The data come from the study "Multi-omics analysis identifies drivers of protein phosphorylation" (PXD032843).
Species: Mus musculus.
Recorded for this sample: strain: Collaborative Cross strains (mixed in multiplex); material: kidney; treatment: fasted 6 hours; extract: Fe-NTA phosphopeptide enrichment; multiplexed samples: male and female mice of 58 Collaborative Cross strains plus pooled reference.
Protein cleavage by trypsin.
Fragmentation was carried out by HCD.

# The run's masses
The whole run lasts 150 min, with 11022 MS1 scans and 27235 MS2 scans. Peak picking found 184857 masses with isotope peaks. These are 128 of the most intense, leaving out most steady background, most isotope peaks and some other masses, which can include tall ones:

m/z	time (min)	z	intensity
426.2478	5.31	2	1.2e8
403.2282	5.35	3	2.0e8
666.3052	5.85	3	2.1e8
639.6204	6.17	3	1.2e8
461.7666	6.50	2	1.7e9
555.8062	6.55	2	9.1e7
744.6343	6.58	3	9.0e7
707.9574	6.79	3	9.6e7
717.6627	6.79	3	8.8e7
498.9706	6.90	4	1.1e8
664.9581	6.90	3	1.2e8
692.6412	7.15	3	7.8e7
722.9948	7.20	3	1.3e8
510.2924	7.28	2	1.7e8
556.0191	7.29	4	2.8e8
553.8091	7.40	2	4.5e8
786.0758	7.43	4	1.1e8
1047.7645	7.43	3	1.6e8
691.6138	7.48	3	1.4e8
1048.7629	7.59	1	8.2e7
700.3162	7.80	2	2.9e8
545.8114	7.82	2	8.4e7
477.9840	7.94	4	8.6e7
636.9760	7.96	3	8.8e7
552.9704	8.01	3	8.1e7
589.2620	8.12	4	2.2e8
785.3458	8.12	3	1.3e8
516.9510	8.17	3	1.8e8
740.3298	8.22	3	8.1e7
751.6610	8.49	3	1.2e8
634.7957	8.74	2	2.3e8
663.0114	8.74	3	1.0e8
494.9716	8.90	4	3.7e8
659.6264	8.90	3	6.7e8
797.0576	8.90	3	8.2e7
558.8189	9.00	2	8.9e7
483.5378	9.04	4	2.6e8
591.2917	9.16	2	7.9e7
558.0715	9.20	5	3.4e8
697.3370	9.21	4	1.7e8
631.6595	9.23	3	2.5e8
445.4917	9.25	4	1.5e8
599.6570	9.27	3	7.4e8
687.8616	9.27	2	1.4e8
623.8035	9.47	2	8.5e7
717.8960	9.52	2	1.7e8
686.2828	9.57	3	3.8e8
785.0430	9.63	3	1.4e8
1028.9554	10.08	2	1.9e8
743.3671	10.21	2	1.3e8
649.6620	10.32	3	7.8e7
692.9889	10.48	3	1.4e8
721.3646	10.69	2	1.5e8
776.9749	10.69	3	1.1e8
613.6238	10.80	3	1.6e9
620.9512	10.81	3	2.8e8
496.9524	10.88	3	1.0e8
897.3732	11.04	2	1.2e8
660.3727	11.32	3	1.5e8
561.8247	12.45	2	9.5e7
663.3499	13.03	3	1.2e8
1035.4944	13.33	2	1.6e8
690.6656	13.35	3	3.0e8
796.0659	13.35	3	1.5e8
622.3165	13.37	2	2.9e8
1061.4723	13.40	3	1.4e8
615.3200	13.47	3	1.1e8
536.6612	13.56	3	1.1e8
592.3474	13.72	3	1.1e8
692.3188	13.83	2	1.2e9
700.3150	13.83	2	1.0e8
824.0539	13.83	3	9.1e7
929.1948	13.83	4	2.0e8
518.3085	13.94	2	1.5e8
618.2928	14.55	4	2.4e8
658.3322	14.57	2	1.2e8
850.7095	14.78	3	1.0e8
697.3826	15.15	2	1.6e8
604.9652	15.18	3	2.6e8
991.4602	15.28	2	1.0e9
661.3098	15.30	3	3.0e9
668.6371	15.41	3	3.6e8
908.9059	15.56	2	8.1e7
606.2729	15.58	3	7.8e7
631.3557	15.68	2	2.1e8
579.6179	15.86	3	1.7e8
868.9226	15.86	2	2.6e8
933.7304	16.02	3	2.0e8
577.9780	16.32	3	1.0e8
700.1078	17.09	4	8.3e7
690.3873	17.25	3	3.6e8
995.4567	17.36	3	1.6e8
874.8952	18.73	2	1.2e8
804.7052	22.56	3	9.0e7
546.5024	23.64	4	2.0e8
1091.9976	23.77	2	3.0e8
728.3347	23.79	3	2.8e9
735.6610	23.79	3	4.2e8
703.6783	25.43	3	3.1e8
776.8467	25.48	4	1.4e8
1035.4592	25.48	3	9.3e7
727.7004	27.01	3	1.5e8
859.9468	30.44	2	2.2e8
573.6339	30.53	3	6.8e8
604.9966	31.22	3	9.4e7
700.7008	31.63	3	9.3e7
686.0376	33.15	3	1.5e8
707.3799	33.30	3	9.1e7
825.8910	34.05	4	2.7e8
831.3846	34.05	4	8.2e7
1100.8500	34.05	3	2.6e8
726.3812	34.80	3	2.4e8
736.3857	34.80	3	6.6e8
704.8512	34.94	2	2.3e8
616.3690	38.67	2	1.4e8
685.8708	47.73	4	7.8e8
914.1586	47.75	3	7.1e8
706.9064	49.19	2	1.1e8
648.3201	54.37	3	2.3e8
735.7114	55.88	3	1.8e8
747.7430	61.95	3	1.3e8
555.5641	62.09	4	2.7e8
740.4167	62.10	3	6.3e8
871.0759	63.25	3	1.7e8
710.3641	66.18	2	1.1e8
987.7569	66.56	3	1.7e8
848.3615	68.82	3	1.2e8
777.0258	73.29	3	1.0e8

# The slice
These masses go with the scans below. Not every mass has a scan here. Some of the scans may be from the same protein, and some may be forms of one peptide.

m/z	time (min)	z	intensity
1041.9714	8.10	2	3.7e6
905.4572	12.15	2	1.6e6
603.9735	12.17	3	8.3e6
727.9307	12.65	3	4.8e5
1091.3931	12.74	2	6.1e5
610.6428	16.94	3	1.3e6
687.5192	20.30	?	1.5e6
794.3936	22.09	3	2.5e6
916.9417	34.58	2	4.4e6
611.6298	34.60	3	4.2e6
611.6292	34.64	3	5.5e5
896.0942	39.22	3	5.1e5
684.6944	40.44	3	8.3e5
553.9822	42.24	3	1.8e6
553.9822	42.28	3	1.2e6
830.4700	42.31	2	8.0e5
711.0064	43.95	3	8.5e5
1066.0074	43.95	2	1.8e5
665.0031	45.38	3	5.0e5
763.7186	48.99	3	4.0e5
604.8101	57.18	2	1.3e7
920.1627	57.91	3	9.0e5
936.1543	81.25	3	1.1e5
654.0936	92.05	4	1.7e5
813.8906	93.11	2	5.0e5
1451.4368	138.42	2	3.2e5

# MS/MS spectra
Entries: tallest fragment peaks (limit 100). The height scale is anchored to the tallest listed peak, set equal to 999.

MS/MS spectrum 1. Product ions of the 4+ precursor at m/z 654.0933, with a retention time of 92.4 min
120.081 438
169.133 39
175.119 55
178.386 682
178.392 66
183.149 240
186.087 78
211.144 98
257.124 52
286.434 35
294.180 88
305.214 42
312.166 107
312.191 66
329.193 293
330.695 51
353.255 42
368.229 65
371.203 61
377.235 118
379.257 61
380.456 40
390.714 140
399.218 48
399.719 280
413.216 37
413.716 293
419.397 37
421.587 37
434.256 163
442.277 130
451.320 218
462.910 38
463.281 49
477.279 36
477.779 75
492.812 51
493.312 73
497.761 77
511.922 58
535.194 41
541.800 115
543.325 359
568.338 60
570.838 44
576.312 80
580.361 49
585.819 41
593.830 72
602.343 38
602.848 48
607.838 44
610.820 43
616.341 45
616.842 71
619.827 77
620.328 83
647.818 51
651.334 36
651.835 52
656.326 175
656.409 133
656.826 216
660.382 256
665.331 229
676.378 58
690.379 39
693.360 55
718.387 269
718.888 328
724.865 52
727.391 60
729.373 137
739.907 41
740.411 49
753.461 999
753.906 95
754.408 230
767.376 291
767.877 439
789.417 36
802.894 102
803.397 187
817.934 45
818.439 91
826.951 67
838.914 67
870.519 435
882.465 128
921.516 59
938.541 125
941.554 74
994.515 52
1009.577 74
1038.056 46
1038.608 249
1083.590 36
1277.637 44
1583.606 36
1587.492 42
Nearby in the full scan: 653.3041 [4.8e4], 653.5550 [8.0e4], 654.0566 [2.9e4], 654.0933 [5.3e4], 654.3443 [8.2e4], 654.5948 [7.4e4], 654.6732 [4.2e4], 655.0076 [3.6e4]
Best match: [+304.2071]-RIS[+79.9663]IVESC[+57.0215]FGAAGQPLTIPGR [confident]
Source protein: Pleckstrin homology domain-containing family F member 2 (Plekhf2, Q91WB4)
Peak identities: 753.461: y7, 767.877: b10++ isotope, 120.081: imm. F, 543.325: y5, 718.888: b10-H3PO4++ isotope, 329.193: y3, 767.376: b10++, 718.387: b10-H3PO4++, 665.331: b8++, 656.826: b8-H2O++ isotope, 803.397: b11++ isotope, 656.326: b8-H2O++, 656.409: y6, 442.277: y4, 938.541: y9, 377.235: y7++, 541.800: b6++, 312.166: y3-NH3, 802.894: b11++, 753.906: b11-H3PO4++, 294.180: internal PLT-H2O, 576.312: b7-H2O++, 1009.577: y10, 312.191: internal PLT, 368.229: y7-H2O++, 371.203: b3++, 921.516: y9-NH3, 175.119: y1, 257.124: internal AGQ, 492.812: b6-H3PO4++, 616.341: b8-H3PO4++, 817.934: b13-H3PO4++, 305.214: intact tag, 477.279: b5++

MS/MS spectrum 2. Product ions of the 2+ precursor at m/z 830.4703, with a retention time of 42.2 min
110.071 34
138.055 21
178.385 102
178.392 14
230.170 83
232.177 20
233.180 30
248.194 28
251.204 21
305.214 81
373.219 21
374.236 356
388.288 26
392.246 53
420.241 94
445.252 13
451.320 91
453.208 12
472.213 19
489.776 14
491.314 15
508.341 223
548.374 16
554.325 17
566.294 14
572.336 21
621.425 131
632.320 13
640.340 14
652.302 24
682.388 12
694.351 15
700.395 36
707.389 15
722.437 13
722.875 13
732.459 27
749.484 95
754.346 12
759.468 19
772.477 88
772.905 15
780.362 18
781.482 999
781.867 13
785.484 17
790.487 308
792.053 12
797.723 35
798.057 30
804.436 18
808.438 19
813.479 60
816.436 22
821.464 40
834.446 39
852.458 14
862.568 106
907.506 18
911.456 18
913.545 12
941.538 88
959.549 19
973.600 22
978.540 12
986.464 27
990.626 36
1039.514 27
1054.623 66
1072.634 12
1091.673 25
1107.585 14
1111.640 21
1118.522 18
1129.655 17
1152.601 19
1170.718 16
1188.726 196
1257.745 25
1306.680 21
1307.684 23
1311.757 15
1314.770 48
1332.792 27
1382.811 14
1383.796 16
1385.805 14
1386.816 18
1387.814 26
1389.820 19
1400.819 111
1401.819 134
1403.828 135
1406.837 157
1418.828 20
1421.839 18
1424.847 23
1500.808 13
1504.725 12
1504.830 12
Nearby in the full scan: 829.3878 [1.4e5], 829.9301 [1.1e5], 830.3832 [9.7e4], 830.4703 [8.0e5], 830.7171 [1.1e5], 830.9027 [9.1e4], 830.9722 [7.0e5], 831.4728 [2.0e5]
Best match: [+304.2071]-S[+79.9663]PTQLQLGK[+304.2071] [confident]
Source protein: Rho GTPase-activating protein 32 (Arhgap32, Q811P8)
Peak identities: 781.482: precursor-H3PO4++, 508.341: y2, 1188.726: y8, 621.425: y3, 862.568: y5, 749.484: y4, 451.320: y1, 941.538: b6-H3PO4, 305.214: intact tag, 1054.623: b7-H3PO4, 813.479: b5-H3PO4, 821.464: precursor-H2O++, 700.395: b4-H3PO4, 990.626: y6, 1039.514: b6, 732.459: y4-NH3, 1091.673: y7, 652.302: b3-H2O, 973.600: y6-NH3, 1111.640: b8-H3PO4, 572.336: b3-H3PO4, 1152.601: b7, 472.213: b1, 780.362: b4-H2O, 911.456: b5, 1170.718: y8-H2O, 491.314: y2-NH3

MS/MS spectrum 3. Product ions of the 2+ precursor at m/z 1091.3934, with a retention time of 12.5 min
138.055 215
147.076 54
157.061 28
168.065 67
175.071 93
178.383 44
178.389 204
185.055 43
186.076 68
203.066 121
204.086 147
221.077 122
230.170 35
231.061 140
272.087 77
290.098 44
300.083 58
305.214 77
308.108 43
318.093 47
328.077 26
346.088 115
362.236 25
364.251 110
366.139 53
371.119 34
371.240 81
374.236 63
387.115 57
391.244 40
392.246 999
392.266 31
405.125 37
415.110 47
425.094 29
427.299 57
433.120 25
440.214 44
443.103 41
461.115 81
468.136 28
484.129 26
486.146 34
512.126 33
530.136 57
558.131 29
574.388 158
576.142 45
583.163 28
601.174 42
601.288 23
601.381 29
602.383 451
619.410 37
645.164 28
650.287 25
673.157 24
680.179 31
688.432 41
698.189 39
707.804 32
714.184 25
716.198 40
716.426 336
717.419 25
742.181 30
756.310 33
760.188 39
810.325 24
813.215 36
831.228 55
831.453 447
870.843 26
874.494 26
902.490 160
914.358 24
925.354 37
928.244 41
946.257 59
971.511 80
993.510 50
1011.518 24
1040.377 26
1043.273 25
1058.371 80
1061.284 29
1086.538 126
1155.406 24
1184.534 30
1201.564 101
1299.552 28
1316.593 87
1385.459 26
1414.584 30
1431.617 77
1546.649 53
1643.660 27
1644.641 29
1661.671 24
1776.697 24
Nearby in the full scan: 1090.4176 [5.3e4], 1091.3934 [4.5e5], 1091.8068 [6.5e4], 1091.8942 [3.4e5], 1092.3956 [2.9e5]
Best match: [+304.2071]-SPLNDAS[+79.9663]DDDDDDDSSD [confident]
Source protein: Pleckstrin homology domain-containing family F member 2 (Plekhf2, Q91WB4)
Peak identities: 392.246: b1, 602.383: b3, 831.453: b5, 716.426: b4, 902.490: b6, 574.388: a3, 231.061: internal DD, 1086.538: b8-H3PO4, 221.077: y2, 203.066: y2-H2O, 346.088: internal DDD, 364.251: a1, 1201.564: b9-H3PO4, 175.071: internal SS, 1316.593: b10-H3PO4, 461.115: internal DDDD, 971.511: b7-H3PO4, 305.214: intact tag, 1431.617: b11-H3PO4, 300.083: internal DDS-H2O, 147.076: internal SS-CO, 1546.649: b12-H3PO4, 318.093: internal DDS, 290.098: y3-H2O, 440.214: internal PLND, 308.108: y3, 688.432: a4, 405.125: y4-H2O, 157.061: internal SS-H2O, 1299.552: b9, 874.494: a6, 717.419: b4 isotope, 433.120: internal DDDS, 1776.697: b14-H3PO4, 1661.671: b13-H3PO4

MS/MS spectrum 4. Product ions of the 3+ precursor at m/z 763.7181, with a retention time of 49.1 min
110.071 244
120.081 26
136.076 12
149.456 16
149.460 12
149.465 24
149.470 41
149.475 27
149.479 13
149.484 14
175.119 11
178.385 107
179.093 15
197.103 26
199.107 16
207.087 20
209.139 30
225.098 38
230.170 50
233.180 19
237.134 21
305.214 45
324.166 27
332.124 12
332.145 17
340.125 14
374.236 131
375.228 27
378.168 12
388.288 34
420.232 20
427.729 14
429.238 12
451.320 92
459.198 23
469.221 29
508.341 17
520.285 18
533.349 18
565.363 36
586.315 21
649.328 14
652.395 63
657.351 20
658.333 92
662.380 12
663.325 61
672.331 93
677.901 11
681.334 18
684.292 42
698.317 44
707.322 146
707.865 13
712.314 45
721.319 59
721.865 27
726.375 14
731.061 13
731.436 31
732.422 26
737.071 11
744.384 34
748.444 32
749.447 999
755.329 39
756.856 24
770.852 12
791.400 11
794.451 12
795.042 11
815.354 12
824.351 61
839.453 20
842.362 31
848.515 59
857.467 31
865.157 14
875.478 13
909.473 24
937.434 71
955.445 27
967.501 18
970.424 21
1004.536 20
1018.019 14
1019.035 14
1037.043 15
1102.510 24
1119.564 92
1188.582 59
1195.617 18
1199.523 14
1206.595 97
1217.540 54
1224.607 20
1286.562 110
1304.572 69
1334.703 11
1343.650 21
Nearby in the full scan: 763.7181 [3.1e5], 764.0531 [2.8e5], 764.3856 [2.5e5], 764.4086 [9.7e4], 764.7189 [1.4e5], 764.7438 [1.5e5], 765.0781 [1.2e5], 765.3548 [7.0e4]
Best match: [+304.2071]-S[+79.9663]PDASIFDSHVPSNK[+304.2071] [confident]
Source protein: Zinc finger CCCH domain-containing protein 14 (Zc3h14, Q8BJ05)
Peak identities: 749.447: y4, 110.071: imm. H, 1286.562: b9-H2O, 1206.595: b9-H3PO4, 672.331: b10-H3PO4++, 1119.564: b8-H3PO4, 451.320: y1, 937.434: b6-H2O, 1304.572: b9, 652.395: y3, 824.351: b5-H2O, 721.319: b10++, 848.515: y5, 1217.540: b8, 712.314: b10-H2O++, 305.214: intact tag, 684.292: b3, 755.329: b4, 225.098: internal SH, 565.363: y2, 744.384: b5-H3PO4, 731.436: y4-H2O, 842.362: b5, 857.467: b6-H3PO4, 209.139: internal HV-CO, 721.865: b11-H3PO4++, 955.445: b6, 375.228: y4++, 324.166: internal SHV, 732.422: y4-NH3, 197.103: internal SH-CO, 120.081: imm. F, 1102.510: b7, 909.473: y14++, 1343.650: b10-H3PO4, 237.134: internal HV, 586.315: b3-H3PO4, 207.087: internal SH-H2O, 657.351: b4-H3PO4, 1004.536: b7-H3PO4, 340.125: internal DSH, 1199.523: b8-H2O, 731.061: precursor-H3PO4+++, 770.852: b11++, 1334.703: y9

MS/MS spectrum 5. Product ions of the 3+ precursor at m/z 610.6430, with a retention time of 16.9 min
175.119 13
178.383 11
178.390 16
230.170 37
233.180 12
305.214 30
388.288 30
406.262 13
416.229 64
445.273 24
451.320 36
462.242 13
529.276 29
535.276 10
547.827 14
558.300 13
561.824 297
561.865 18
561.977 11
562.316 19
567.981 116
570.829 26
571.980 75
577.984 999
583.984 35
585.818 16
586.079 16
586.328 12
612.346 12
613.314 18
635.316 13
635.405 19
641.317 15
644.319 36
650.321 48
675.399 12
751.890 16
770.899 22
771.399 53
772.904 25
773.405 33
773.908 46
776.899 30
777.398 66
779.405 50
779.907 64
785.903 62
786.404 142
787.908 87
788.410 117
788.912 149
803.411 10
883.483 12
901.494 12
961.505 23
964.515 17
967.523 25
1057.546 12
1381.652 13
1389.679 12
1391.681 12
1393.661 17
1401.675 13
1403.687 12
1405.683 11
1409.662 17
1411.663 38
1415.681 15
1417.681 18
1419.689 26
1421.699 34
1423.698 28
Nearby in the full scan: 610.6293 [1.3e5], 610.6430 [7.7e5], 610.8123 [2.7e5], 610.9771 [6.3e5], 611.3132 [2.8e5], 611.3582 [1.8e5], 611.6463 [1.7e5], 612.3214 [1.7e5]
Best match: no reliable match

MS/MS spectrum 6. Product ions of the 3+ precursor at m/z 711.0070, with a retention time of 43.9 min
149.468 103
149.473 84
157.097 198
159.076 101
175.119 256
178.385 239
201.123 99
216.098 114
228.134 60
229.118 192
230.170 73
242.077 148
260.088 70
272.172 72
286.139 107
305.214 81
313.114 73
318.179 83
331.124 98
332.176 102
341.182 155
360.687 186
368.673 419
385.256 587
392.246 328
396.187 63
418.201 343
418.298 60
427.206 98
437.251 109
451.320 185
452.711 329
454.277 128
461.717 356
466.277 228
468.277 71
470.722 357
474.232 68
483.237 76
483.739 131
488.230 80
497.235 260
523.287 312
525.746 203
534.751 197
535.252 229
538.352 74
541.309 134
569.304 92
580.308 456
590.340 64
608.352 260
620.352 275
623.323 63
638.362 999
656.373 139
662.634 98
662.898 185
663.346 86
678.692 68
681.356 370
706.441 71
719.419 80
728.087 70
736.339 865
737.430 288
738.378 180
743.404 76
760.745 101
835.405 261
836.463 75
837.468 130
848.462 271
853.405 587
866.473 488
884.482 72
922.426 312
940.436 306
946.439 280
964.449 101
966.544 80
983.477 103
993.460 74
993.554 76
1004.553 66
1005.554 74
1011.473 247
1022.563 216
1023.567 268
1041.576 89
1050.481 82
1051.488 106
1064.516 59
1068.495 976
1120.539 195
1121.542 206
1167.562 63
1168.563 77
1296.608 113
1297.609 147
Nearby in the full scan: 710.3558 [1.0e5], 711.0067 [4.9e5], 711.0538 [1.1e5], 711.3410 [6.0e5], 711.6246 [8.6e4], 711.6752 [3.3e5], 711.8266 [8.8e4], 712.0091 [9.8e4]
Best match: [+304.2071]-SMGTGDSAGVEVPSS[+79.9663]PLR [fairly confident]
Source protein: Zinc finger C3HC-type protein 1 (Zc3hc1, Q80YV2)
Peak identities: 638.362: y6-H3PO4, 1068.495: b9, 736.339: y6, 385.256: y3, 853.405: b6, 866.473: y8-H3PO4, 580.308: b3, 368.673: y6++, 681.356: b4, 392.246: b1, 922.426: b7-H2O, 523.287: b2, 940.436: b7, 737.430: y7-H3PO4, 946.439: y8-H2O, 1023.567: y10-H3PO4 isotope, 835.405: y7, 175.119: y1, 1011.473: b8, 1022.563: y10-H3PO4, 1121.542: y10 isotope, 157.097: internal GV, 1120.539: y10, 229.118: internal VE, 738.378: b5, 242.077: internal GDS-H2O, 1297.609: b11 isotope, 541.309: y5-H3PO4, 454.277: y4-H3PO4, 216.098: internal GTG, 1296.608: b11, 286.139: internal GVE, 1051.488: b9-H2O isotope, 983.477: a8, 159.076: internal GT, 964.449: y8, 201.123: internal VE-CO, 331.124: internal GTGD, 663.346: b4-H2O, 1050.481: b9-H2O, 305.214: intact tag, 1168.563: b10 isotope, 993.460: b8-H2O, 260.088: internal GDS, 1167.562: b10, 228.134: internal AGV

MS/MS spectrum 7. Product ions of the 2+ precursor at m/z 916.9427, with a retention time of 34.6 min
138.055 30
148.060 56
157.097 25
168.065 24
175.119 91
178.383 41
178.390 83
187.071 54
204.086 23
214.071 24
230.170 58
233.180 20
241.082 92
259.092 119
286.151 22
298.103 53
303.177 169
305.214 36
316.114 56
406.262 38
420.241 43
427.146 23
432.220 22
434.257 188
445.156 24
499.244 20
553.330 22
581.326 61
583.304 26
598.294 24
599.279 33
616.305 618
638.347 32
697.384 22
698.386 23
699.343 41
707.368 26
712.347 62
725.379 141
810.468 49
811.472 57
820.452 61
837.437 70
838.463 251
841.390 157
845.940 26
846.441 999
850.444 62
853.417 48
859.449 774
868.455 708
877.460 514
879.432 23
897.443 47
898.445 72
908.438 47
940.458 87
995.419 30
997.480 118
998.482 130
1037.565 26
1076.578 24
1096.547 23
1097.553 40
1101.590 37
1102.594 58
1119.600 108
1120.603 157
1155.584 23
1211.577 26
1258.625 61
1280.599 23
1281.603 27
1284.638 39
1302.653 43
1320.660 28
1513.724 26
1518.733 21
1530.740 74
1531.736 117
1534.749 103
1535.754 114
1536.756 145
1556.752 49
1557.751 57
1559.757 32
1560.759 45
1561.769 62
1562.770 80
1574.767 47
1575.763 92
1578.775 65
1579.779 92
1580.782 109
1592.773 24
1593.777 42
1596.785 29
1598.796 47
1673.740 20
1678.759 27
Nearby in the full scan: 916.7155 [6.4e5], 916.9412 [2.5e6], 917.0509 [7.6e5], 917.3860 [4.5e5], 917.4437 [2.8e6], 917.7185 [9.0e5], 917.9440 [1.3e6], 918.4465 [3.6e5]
Best match: [+304.2071]-EFGSLPTT[+79.9663]PSEQR [fairly confident]
Source protein: Syntaxin-7 (Stx7, O70439)
Peak identities: 616.305: y5, 838.463: b5, 434.257: b1, 303.177: y2, 725.379: b4, 1119.600: b8-H3PO4, 175.119: y1, 820.452: b5-H2O, 581.326: b2, 810.468: a5, 897.443: y8-H3PO4, 699.343: y6-H3PO4, 1097.553: y10-H3PO4, 406.262: a1, 305.214: intact tag, 599.279: y5-NH3, 638.347: b3, 995.419: y8, 707.368: b4-H2O, 432.220: y3, 286.151: y2-NH3, 553.330: a2, 697.384: a4

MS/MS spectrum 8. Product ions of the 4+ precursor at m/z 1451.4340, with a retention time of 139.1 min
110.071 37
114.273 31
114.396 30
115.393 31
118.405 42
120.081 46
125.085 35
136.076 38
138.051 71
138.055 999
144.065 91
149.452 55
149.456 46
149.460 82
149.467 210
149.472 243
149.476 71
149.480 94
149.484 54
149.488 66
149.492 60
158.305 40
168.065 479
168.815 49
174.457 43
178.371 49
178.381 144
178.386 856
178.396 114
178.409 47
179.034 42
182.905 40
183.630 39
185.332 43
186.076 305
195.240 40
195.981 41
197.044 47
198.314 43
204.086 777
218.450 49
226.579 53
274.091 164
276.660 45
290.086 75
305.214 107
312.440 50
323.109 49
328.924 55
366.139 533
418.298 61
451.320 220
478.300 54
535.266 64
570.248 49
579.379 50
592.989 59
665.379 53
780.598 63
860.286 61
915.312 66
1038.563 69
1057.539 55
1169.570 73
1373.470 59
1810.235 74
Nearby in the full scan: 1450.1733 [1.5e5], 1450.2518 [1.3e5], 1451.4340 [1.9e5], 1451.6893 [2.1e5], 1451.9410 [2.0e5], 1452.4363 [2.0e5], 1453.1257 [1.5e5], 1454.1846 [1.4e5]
Best match: unknown

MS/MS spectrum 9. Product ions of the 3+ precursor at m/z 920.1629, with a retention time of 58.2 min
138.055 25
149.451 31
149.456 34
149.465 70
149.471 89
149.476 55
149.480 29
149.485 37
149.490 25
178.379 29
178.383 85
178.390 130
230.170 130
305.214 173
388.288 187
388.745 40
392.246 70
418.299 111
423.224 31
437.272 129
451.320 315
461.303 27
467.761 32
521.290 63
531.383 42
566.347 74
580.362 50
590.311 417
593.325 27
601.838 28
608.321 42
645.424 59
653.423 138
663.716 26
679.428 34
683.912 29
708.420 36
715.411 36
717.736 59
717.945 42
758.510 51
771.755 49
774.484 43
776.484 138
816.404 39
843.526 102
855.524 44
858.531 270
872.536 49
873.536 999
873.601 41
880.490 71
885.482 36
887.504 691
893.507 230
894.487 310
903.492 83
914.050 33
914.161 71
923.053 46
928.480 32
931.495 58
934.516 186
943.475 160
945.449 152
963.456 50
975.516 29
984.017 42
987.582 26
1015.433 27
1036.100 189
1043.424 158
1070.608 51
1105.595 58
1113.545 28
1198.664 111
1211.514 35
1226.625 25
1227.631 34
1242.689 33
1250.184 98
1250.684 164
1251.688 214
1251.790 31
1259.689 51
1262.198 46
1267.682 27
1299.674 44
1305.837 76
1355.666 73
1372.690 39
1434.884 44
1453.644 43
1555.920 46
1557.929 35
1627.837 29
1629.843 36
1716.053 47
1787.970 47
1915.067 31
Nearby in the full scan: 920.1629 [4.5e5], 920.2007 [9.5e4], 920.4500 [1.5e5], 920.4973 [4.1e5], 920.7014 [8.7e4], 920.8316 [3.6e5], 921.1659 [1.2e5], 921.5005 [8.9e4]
Best match: [+304.2071]-SES[+79.9663]PEEPALEK[+304.2071]PPLDK[+304.2071] [confident]
Source protein: Torsin-1A-interacting protein 2 (Tor1aip2, Q8BYU6)
Peak identities: 873.536: y5, 887.504: precursor-H3PO4+++, 590.311: b3-H3PO4, 451.320: y1, 894.487: b11-H3PO4++, 858.531: y10++, 1036.100: y13++, 305.214: intact tag, 943.475: b11++, 1043.424: b6, 945.449: b6-H3PO4, 653.423: y6++, 776.484: y4, 437.272: y5++, 843.526: internal PALEK[+304.2071], 1305.837: y6, 566.347: y2, 1355.666: b10-H3PO4, 914.161: precursor-H2O+++, 392.246: b1, 521.290: b2, 1105.595: b15-H3PO4++, 1070.608: y14-H3PO4++, 1787.970: b11-H3PO4, 1716.053: y10, 923.053: y11++, 855.524: y5-H2O, 1434.884: y7, 774.484: y8++, 1453.644: b10, 717.945: y7++, 388.745: y4++, 816.404: b5-H3PO4, 1211.514: b8, 1227.631: b9-H3PO4 isotope, 679.428: y3, 914.050: y11-H2O++, 423.224: internal PPLD, 1113.545: b8-H3PO4, 1015.433: a6, 987.582: y12++, 1226.625: b9-H3PO4

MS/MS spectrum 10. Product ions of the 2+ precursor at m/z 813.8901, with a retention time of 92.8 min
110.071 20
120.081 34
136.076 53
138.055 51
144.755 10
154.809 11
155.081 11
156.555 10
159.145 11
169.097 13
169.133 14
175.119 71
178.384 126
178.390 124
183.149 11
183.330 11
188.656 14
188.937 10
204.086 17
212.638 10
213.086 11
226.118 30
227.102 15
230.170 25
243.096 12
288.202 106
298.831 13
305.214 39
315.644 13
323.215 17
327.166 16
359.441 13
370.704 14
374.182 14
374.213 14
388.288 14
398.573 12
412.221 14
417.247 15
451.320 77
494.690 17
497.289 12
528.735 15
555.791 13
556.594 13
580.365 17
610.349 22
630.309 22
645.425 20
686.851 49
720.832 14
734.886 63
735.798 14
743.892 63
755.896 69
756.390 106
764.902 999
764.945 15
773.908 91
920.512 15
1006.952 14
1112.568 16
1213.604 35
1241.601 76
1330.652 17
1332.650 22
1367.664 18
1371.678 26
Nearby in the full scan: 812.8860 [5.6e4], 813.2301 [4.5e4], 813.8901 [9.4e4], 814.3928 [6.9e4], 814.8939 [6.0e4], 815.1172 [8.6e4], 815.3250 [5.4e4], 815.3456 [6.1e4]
Best match: no confident match

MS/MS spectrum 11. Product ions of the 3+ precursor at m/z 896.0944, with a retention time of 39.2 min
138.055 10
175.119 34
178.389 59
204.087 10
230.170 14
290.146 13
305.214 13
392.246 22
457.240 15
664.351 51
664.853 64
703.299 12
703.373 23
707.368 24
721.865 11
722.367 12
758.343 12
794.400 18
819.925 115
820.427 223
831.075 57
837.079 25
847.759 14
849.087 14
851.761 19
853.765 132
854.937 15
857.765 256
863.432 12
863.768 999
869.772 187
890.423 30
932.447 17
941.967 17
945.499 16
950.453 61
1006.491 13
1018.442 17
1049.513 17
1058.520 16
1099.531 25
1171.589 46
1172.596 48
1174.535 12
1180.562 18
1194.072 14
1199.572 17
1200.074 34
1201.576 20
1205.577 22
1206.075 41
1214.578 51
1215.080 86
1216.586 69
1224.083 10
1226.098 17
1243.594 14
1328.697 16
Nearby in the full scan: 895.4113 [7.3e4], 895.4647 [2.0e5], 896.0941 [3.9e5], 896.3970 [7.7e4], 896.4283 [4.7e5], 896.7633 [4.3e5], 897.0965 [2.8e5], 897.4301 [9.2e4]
Best match: [+304.2071]-SWESSS[+79.9663]PVDRPELEAASPTTR [leaning]; else [+304.2071]-SWESS[+79.9663]SPVDRPELEAASPTTR [doubtful]
The doubt is over which residue is modified.
Source protein: Zinc finger C3HC-type protein 1 (Zc3hc1, Q80YV2)
Peak identities (top candidate): 820.427: y15++ isotope, 819.925: y15++, 664.853: y12++ isotope, 950.453: b6-H3PO4, 664.351: y12++, 1172.596: y11 isotope, 1171.589: y11, 175.119: y1, 890.423: precursor-NH3+++, 707.368: b3, 703.373: y7, 392.246: b1, 794.400: b4, 945.499: y9, 457.240: y4-NH3, 305.214: intact tag, 722.367: y13++ isotope, 758.343: b10++, 863.432: precursor-H3PO4+++, 721.865: y13++

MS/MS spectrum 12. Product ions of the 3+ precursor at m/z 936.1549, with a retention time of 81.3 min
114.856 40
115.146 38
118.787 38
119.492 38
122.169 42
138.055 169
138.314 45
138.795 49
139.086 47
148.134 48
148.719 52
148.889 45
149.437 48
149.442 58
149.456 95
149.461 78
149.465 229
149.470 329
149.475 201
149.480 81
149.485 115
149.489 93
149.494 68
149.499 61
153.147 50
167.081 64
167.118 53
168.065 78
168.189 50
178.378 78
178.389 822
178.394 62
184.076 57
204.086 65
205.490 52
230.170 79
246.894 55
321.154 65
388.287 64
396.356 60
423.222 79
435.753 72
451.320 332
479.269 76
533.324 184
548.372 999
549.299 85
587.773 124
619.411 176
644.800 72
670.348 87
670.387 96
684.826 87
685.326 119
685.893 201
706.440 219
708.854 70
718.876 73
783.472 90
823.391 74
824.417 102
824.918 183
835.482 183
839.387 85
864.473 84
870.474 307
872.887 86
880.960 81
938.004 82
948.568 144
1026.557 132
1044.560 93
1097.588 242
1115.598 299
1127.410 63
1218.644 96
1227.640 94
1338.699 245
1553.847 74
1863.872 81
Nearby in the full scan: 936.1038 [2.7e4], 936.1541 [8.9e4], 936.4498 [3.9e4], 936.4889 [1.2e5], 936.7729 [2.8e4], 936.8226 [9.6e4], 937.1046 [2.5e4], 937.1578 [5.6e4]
Best match: [+304.2071]-LDHLSSSAPGS[+79.9663]PPDLLESAPK[+304.2071] [confident]
Source protein: Roquin-1 (Rc3h1, Q4VGL6)
Peak identities: 548.372: y2, 451.320: y1, 1115.598: b8, 1338.699: b11-H3PO4, 1097.588: b8-H2O, 706.440: y4, 685.893: y10++, 533.324: b2, 835.482: y5, 824.918: b14-H3PO4++ isotope, 619.411: y3, 948.568: y6, 1026.557: b7-H2O, 824.417: b14-H3PO4++, 670.387: b3, 1044.560: b7, 783.472: b4, 549.299: b8-H2O++, 880.960: b15-H3PO4++, 423.222: internal PPDL, 479.269: b6++, 435.753: b5++

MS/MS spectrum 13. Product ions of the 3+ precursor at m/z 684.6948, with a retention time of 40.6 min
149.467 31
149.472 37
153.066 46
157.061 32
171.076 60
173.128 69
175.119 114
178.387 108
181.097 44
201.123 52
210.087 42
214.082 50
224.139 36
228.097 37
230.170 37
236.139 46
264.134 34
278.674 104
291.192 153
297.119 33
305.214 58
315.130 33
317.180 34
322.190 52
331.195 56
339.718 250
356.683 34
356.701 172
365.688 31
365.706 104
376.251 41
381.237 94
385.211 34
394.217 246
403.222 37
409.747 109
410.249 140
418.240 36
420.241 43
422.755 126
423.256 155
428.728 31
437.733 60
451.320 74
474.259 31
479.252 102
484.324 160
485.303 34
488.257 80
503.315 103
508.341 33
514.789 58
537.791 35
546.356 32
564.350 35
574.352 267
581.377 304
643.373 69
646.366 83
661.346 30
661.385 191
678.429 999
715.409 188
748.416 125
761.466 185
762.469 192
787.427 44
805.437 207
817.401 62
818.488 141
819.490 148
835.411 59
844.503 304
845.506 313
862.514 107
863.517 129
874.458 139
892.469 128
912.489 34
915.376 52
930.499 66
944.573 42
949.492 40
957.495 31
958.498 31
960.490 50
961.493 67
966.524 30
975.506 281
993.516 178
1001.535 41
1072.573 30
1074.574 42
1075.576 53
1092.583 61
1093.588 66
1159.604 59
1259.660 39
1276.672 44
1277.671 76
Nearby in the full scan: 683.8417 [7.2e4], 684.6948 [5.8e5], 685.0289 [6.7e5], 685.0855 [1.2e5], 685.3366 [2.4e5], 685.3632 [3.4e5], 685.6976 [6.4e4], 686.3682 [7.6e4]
Best match: [+304.2071]-PTASSGSTVTT[+79.9663]PPPLVR [confident]
Source protein: Transcriptional repressor p66 alpha (Gatad2a, Q8CHY6)
Peak identities: 678.429: y6, 581.377: y5, 975.506: b8-H2O, 574.352: b3, 339.718: y6++, 805.437: b6, 661.385: b4, 761.466: y7-H3PO4, 993.516: b8, 484.324: y4, 291.192: y5++, 874.458: b7-H2O, 892.469: b7, 748.416: b5, 175.119: y1, 862.514: y8-H3PO4, 503.315: b2, 381.237: y7-H3PO4++, 173.128: internal TV-CO, 643.373: b4-H2O, 1093.588: b9 isotope, 817.401: y16-NH3++, 1092.583: b9, 305.214: intact tag, 1075.576: b9-H2O isotope, 201.123: internal TV, 960.490: y8, 1276.672: b11-H3PO4, 787.427: b6-H2O, 1074.574: b9-H2O, 564.350: y5-NH3, 485.303: b2-H2O, 546.356: a3

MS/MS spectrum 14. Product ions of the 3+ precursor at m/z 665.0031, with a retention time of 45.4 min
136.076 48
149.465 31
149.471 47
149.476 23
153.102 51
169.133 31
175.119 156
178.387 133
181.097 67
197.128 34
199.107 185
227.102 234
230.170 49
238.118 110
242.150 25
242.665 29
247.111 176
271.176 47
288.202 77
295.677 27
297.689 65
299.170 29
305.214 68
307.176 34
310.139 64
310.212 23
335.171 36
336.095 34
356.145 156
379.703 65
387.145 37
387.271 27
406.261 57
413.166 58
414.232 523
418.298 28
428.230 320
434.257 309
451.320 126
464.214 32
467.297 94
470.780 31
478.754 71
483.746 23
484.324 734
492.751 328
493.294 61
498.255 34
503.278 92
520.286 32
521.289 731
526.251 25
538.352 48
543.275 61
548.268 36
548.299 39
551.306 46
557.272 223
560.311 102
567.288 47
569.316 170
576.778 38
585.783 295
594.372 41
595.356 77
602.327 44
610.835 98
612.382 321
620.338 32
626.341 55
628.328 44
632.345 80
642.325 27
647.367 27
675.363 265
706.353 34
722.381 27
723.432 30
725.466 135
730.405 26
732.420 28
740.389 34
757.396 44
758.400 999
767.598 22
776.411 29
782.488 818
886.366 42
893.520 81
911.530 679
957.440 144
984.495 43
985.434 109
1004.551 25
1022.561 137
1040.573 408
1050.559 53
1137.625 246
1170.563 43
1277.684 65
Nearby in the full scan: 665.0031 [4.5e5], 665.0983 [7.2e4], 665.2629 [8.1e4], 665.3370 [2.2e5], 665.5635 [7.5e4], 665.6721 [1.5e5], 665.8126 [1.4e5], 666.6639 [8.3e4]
Best match: [+304.2071]-ESPGT[+79.9663]PEEGLQPVLR [confident]
Source protein: Ankyrin repeat domain-containing protein SOWAHB (Sowahb, Q8BZW2)
Peak identities: 758.400: b5-H3PO4, 782.488: y7, 484.324: y4, 521.289: b2, 911.530: y8, 1040.573: y9, 612.382: y5, 434.257: b1, 675.363: b4, 1137.625: y10, 227.102: internal PE, 199.107: internal PE-CO, 569.316: y10++, 175.119: y1, 356.145: internal PEE, 1022.561: y9-H2O, 725.466: y6, 560.311: y10-H2O++, 610.835: y11-H3PO4++, 467.297: y4-NH3, 503.278: b2-H2O, 893.520: y8-H2O, 632.345: precursor-H3PO4+++, 288.202: y2, 595.356: y5-NH3, 305.214: intact tag, 1277.684: y12-H3PO4, 493.294: a2, 413.166: internal PEEG, 406.261: a1, 271.176: y2-NH3, 1170.563: b9-H3PO4, 984.495: b7-H3PO4, 197.128: internal PV, 336.095: internal PGT[+79.9663], 169.133: internal PV-CO, 242.665: y4++, 299.170: internal GLQ, 647.367: a4, 387.271: y3, 242.150: internal LQ, 526.251: internal PEEGL, 310.212: internal PVL

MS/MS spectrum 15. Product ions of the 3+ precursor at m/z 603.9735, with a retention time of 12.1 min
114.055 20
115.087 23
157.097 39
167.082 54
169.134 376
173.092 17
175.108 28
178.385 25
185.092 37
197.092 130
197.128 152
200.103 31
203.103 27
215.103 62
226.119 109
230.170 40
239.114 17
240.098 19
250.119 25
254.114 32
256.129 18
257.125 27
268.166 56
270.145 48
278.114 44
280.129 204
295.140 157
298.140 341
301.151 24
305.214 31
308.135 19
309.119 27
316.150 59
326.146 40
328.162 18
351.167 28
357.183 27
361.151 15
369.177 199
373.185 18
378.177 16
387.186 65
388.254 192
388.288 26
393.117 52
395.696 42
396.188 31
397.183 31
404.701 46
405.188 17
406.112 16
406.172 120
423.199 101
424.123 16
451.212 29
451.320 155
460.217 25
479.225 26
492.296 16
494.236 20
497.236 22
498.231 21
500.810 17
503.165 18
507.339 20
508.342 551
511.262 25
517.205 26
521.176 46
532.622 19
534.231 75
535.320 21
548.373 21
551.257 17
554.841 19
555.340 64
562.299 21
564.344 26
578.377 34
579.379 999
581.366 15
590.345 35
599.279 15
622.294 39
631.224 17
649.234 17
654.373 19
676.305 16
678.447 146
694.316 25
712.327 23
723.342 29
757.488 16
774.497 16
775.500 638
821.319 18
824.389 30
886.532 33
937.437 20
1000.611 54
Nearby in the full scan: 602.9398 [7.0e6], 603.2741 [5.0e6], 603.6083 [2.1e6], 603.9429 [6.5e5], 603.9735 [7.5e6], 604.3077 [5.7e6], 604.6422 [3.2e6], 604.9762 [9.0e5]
Best match: [+42.0106]-ATTAQQS[+79.9663]PQPVAGK[+304.2071] [confident]
Source protein: THUMP domain-containing protein 1 (Thumpd1, Q99J36)
Peak identities: 579.379: y3, 775.500: y5, 508.342: y2, 169.134: internal PV-CO, 298.140: b3-H2O, 369.177: b4-H2O, 388.254: y5++, 451.320: y1, 197.128: internal PV, 678.447: y4, 197.092: b2-H2O, 226.119: internal PQ, 387.186: b4, 215.103: b2, 316.150: b3, 268.166: internal PVA, 1000.611: y7, 393.117: internal QS[+79.9663]P, 521.176: internal QQS[+79.9663]P, 185.092: internal TT-H2O, 886.532: y6-NH3, 200.103: internal AQ, 305.214: intact tag, 175.108: internal TT-CO, 203.103: internal TT, 257.125: internal QQ, 301.151: internal TAQ, 712.327: b7-H3PO4, 497.236: b5-H2O, 535.320: y8-H3PO4++, 114.055: b1, 937.437: b9-H3PO4, 328.162: internal AQQ, 500.810: y7++, 173.092: internal TA, 424.123: internal QQS[+79.9663], 406.112: internal QQS[+79.9663]-H2O, 492.296: y7-NH3++

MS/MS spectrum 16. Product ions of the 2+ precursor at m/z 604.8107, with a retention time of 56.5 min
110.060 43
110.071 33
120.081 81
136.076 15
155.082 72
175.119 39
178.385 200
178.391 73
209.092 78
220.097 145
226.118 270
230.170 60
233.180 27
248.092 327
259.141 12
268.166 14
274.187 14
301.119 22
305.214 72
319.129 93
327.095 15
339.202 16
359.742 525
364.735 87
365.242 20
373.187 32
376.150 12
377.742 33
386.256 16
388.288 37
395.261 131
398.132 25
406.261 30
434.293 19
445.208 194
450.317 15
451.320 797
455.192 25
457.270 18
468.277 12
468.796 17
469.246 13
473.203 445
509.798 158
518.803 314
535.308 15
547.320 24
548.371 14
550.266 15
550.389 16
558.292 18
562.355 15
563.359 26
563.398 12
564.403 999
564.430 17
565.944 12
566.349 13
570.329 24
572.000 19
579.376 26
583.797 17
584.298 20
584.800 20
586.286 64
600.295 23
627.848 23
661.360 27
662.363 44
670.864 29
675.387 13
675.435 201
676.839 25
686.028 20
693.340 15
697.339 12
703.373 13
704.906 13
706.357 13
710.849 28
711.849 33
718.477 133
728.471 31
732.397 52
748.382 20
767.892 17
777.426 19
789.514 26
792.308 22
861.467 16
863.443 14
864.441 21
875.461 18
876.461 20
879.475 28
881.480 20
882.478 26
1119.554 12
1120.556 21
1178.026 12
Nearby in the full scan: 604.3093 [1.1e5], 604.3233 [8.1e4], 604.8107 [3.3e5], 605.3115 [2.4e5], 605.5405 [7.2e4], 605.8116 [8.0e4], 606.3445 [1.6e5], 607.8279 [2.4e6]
Best match: none found

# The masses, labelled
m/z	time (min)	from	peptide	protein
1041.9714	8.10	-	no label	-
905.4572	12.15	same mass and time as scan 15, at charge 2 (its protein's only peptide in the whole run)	[+42.0106]-ATTAQQS[+79.9663]PQPVAGK[+304.2071]	Thumpd1 (rests on one peptide)
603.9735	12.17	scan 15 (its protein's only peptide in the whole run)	[+42.0106]-ATTAQQS[+79.9663]PQPVAGK[+304.2071]	Thumpd1 (rests on one peptide)
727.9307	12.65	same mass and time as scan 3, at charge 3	[+304.2071]-SPLNDAS[+79.9663]DDDDDDDSSD	Plekhf2
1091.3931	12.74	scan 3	[+304.2071]-SPLNDAS[+79.9663]DDDDDDDSSD	Plekhf2
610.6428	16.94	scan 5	no label	-
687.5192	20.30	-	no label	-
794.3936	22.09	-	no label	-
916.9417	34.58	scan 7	[+304.2071]-EFGSLPTT[+79.9663]PSEQR	Stx7
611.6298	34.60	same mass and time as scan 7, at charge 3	[+304.2071]-EFGSLPTT[+79.9663]PSEQR	Stx7
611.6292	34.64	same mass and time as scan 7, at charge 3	[+304.2071]-EFGSLPTT[+79.9663]PSEQR	Stx7
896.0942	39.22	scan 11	[+304.2071]-SWESSS[+79.9663]PVDRPELEAASPTTR (site uncertain)	Zc3hc1
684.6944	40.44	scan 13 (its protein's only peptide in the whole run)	[+304.2071]-PTASSGSTVTT[+79.9663]PPPLVR	Gatad2a (rests on one peptide)
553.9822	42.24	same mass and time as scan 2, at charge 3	[+304.2071]-S[+79.9663]PTQLQLGK[+304.2071]	Arhgap32
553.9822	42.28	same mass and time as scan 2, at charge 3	[+304.2071]-S[+79.9663]PTQLQLGK[+304.2071]	Arhgap32
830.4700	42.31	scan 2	[+304.2071]-S[+79.9663]PTQLQLGK[+304.2071]	Arhgap32
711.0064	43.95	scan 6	[+304.2071]-SMGTGDSAGVEVPSS[+79.9663]PLR	Zc3hc1
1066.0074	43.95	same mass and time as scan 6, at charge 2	[+304.2071]-SMGTGDSAGVEVPSS[+79.9663]PLR	Zc3hc1
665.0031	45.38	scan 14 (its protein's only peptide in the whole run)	[+304.2071]-ESPGT[+79.9663]PEEGLQPVLR	Sowahb (rests on one peptide)
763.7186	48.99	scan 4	[+304.2071]-S[+79.9663]PDASIFDSHVPSNK[+304.2071]	Zc3h14
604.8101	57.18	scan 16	no label	-
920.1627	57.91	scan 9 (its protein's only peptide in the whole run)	[+304.2071]-SES[+79.9663]PEEPALEK[+304.2071]PPLDK[+304.2071]	Tor1aip2 (rests on one peptide)
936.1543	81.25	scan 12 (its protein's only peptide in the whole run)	[+304.2071]-LDHLSSSAPGS[+79.9663]PPDLLESAPK[+304.2071]	Rc3h1 (rests on one peptide)
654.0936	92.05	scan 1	[+304.2071]-RIS[+79.9663]IVESC[+57.0215]FGAAGQPLTIPGR	Plekhf2
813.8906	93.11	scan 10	no label	-
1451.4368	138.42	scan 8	no label	-

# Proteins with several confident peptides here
- Scans 1 and 3: 2 peptides of Pleckstrin homology domain-containing family F member 2 (Plekhf2, Q91WB4). These scans cover residues 14-34 and 233-249 of its 249 residues.
- Scans 6 and 11: 2 peptides of Zinc finger C3HC-type protein 1 (Zc3hc1, Q80YV2). These scans cover residues 353-373 and 380-397 of its 501 residues.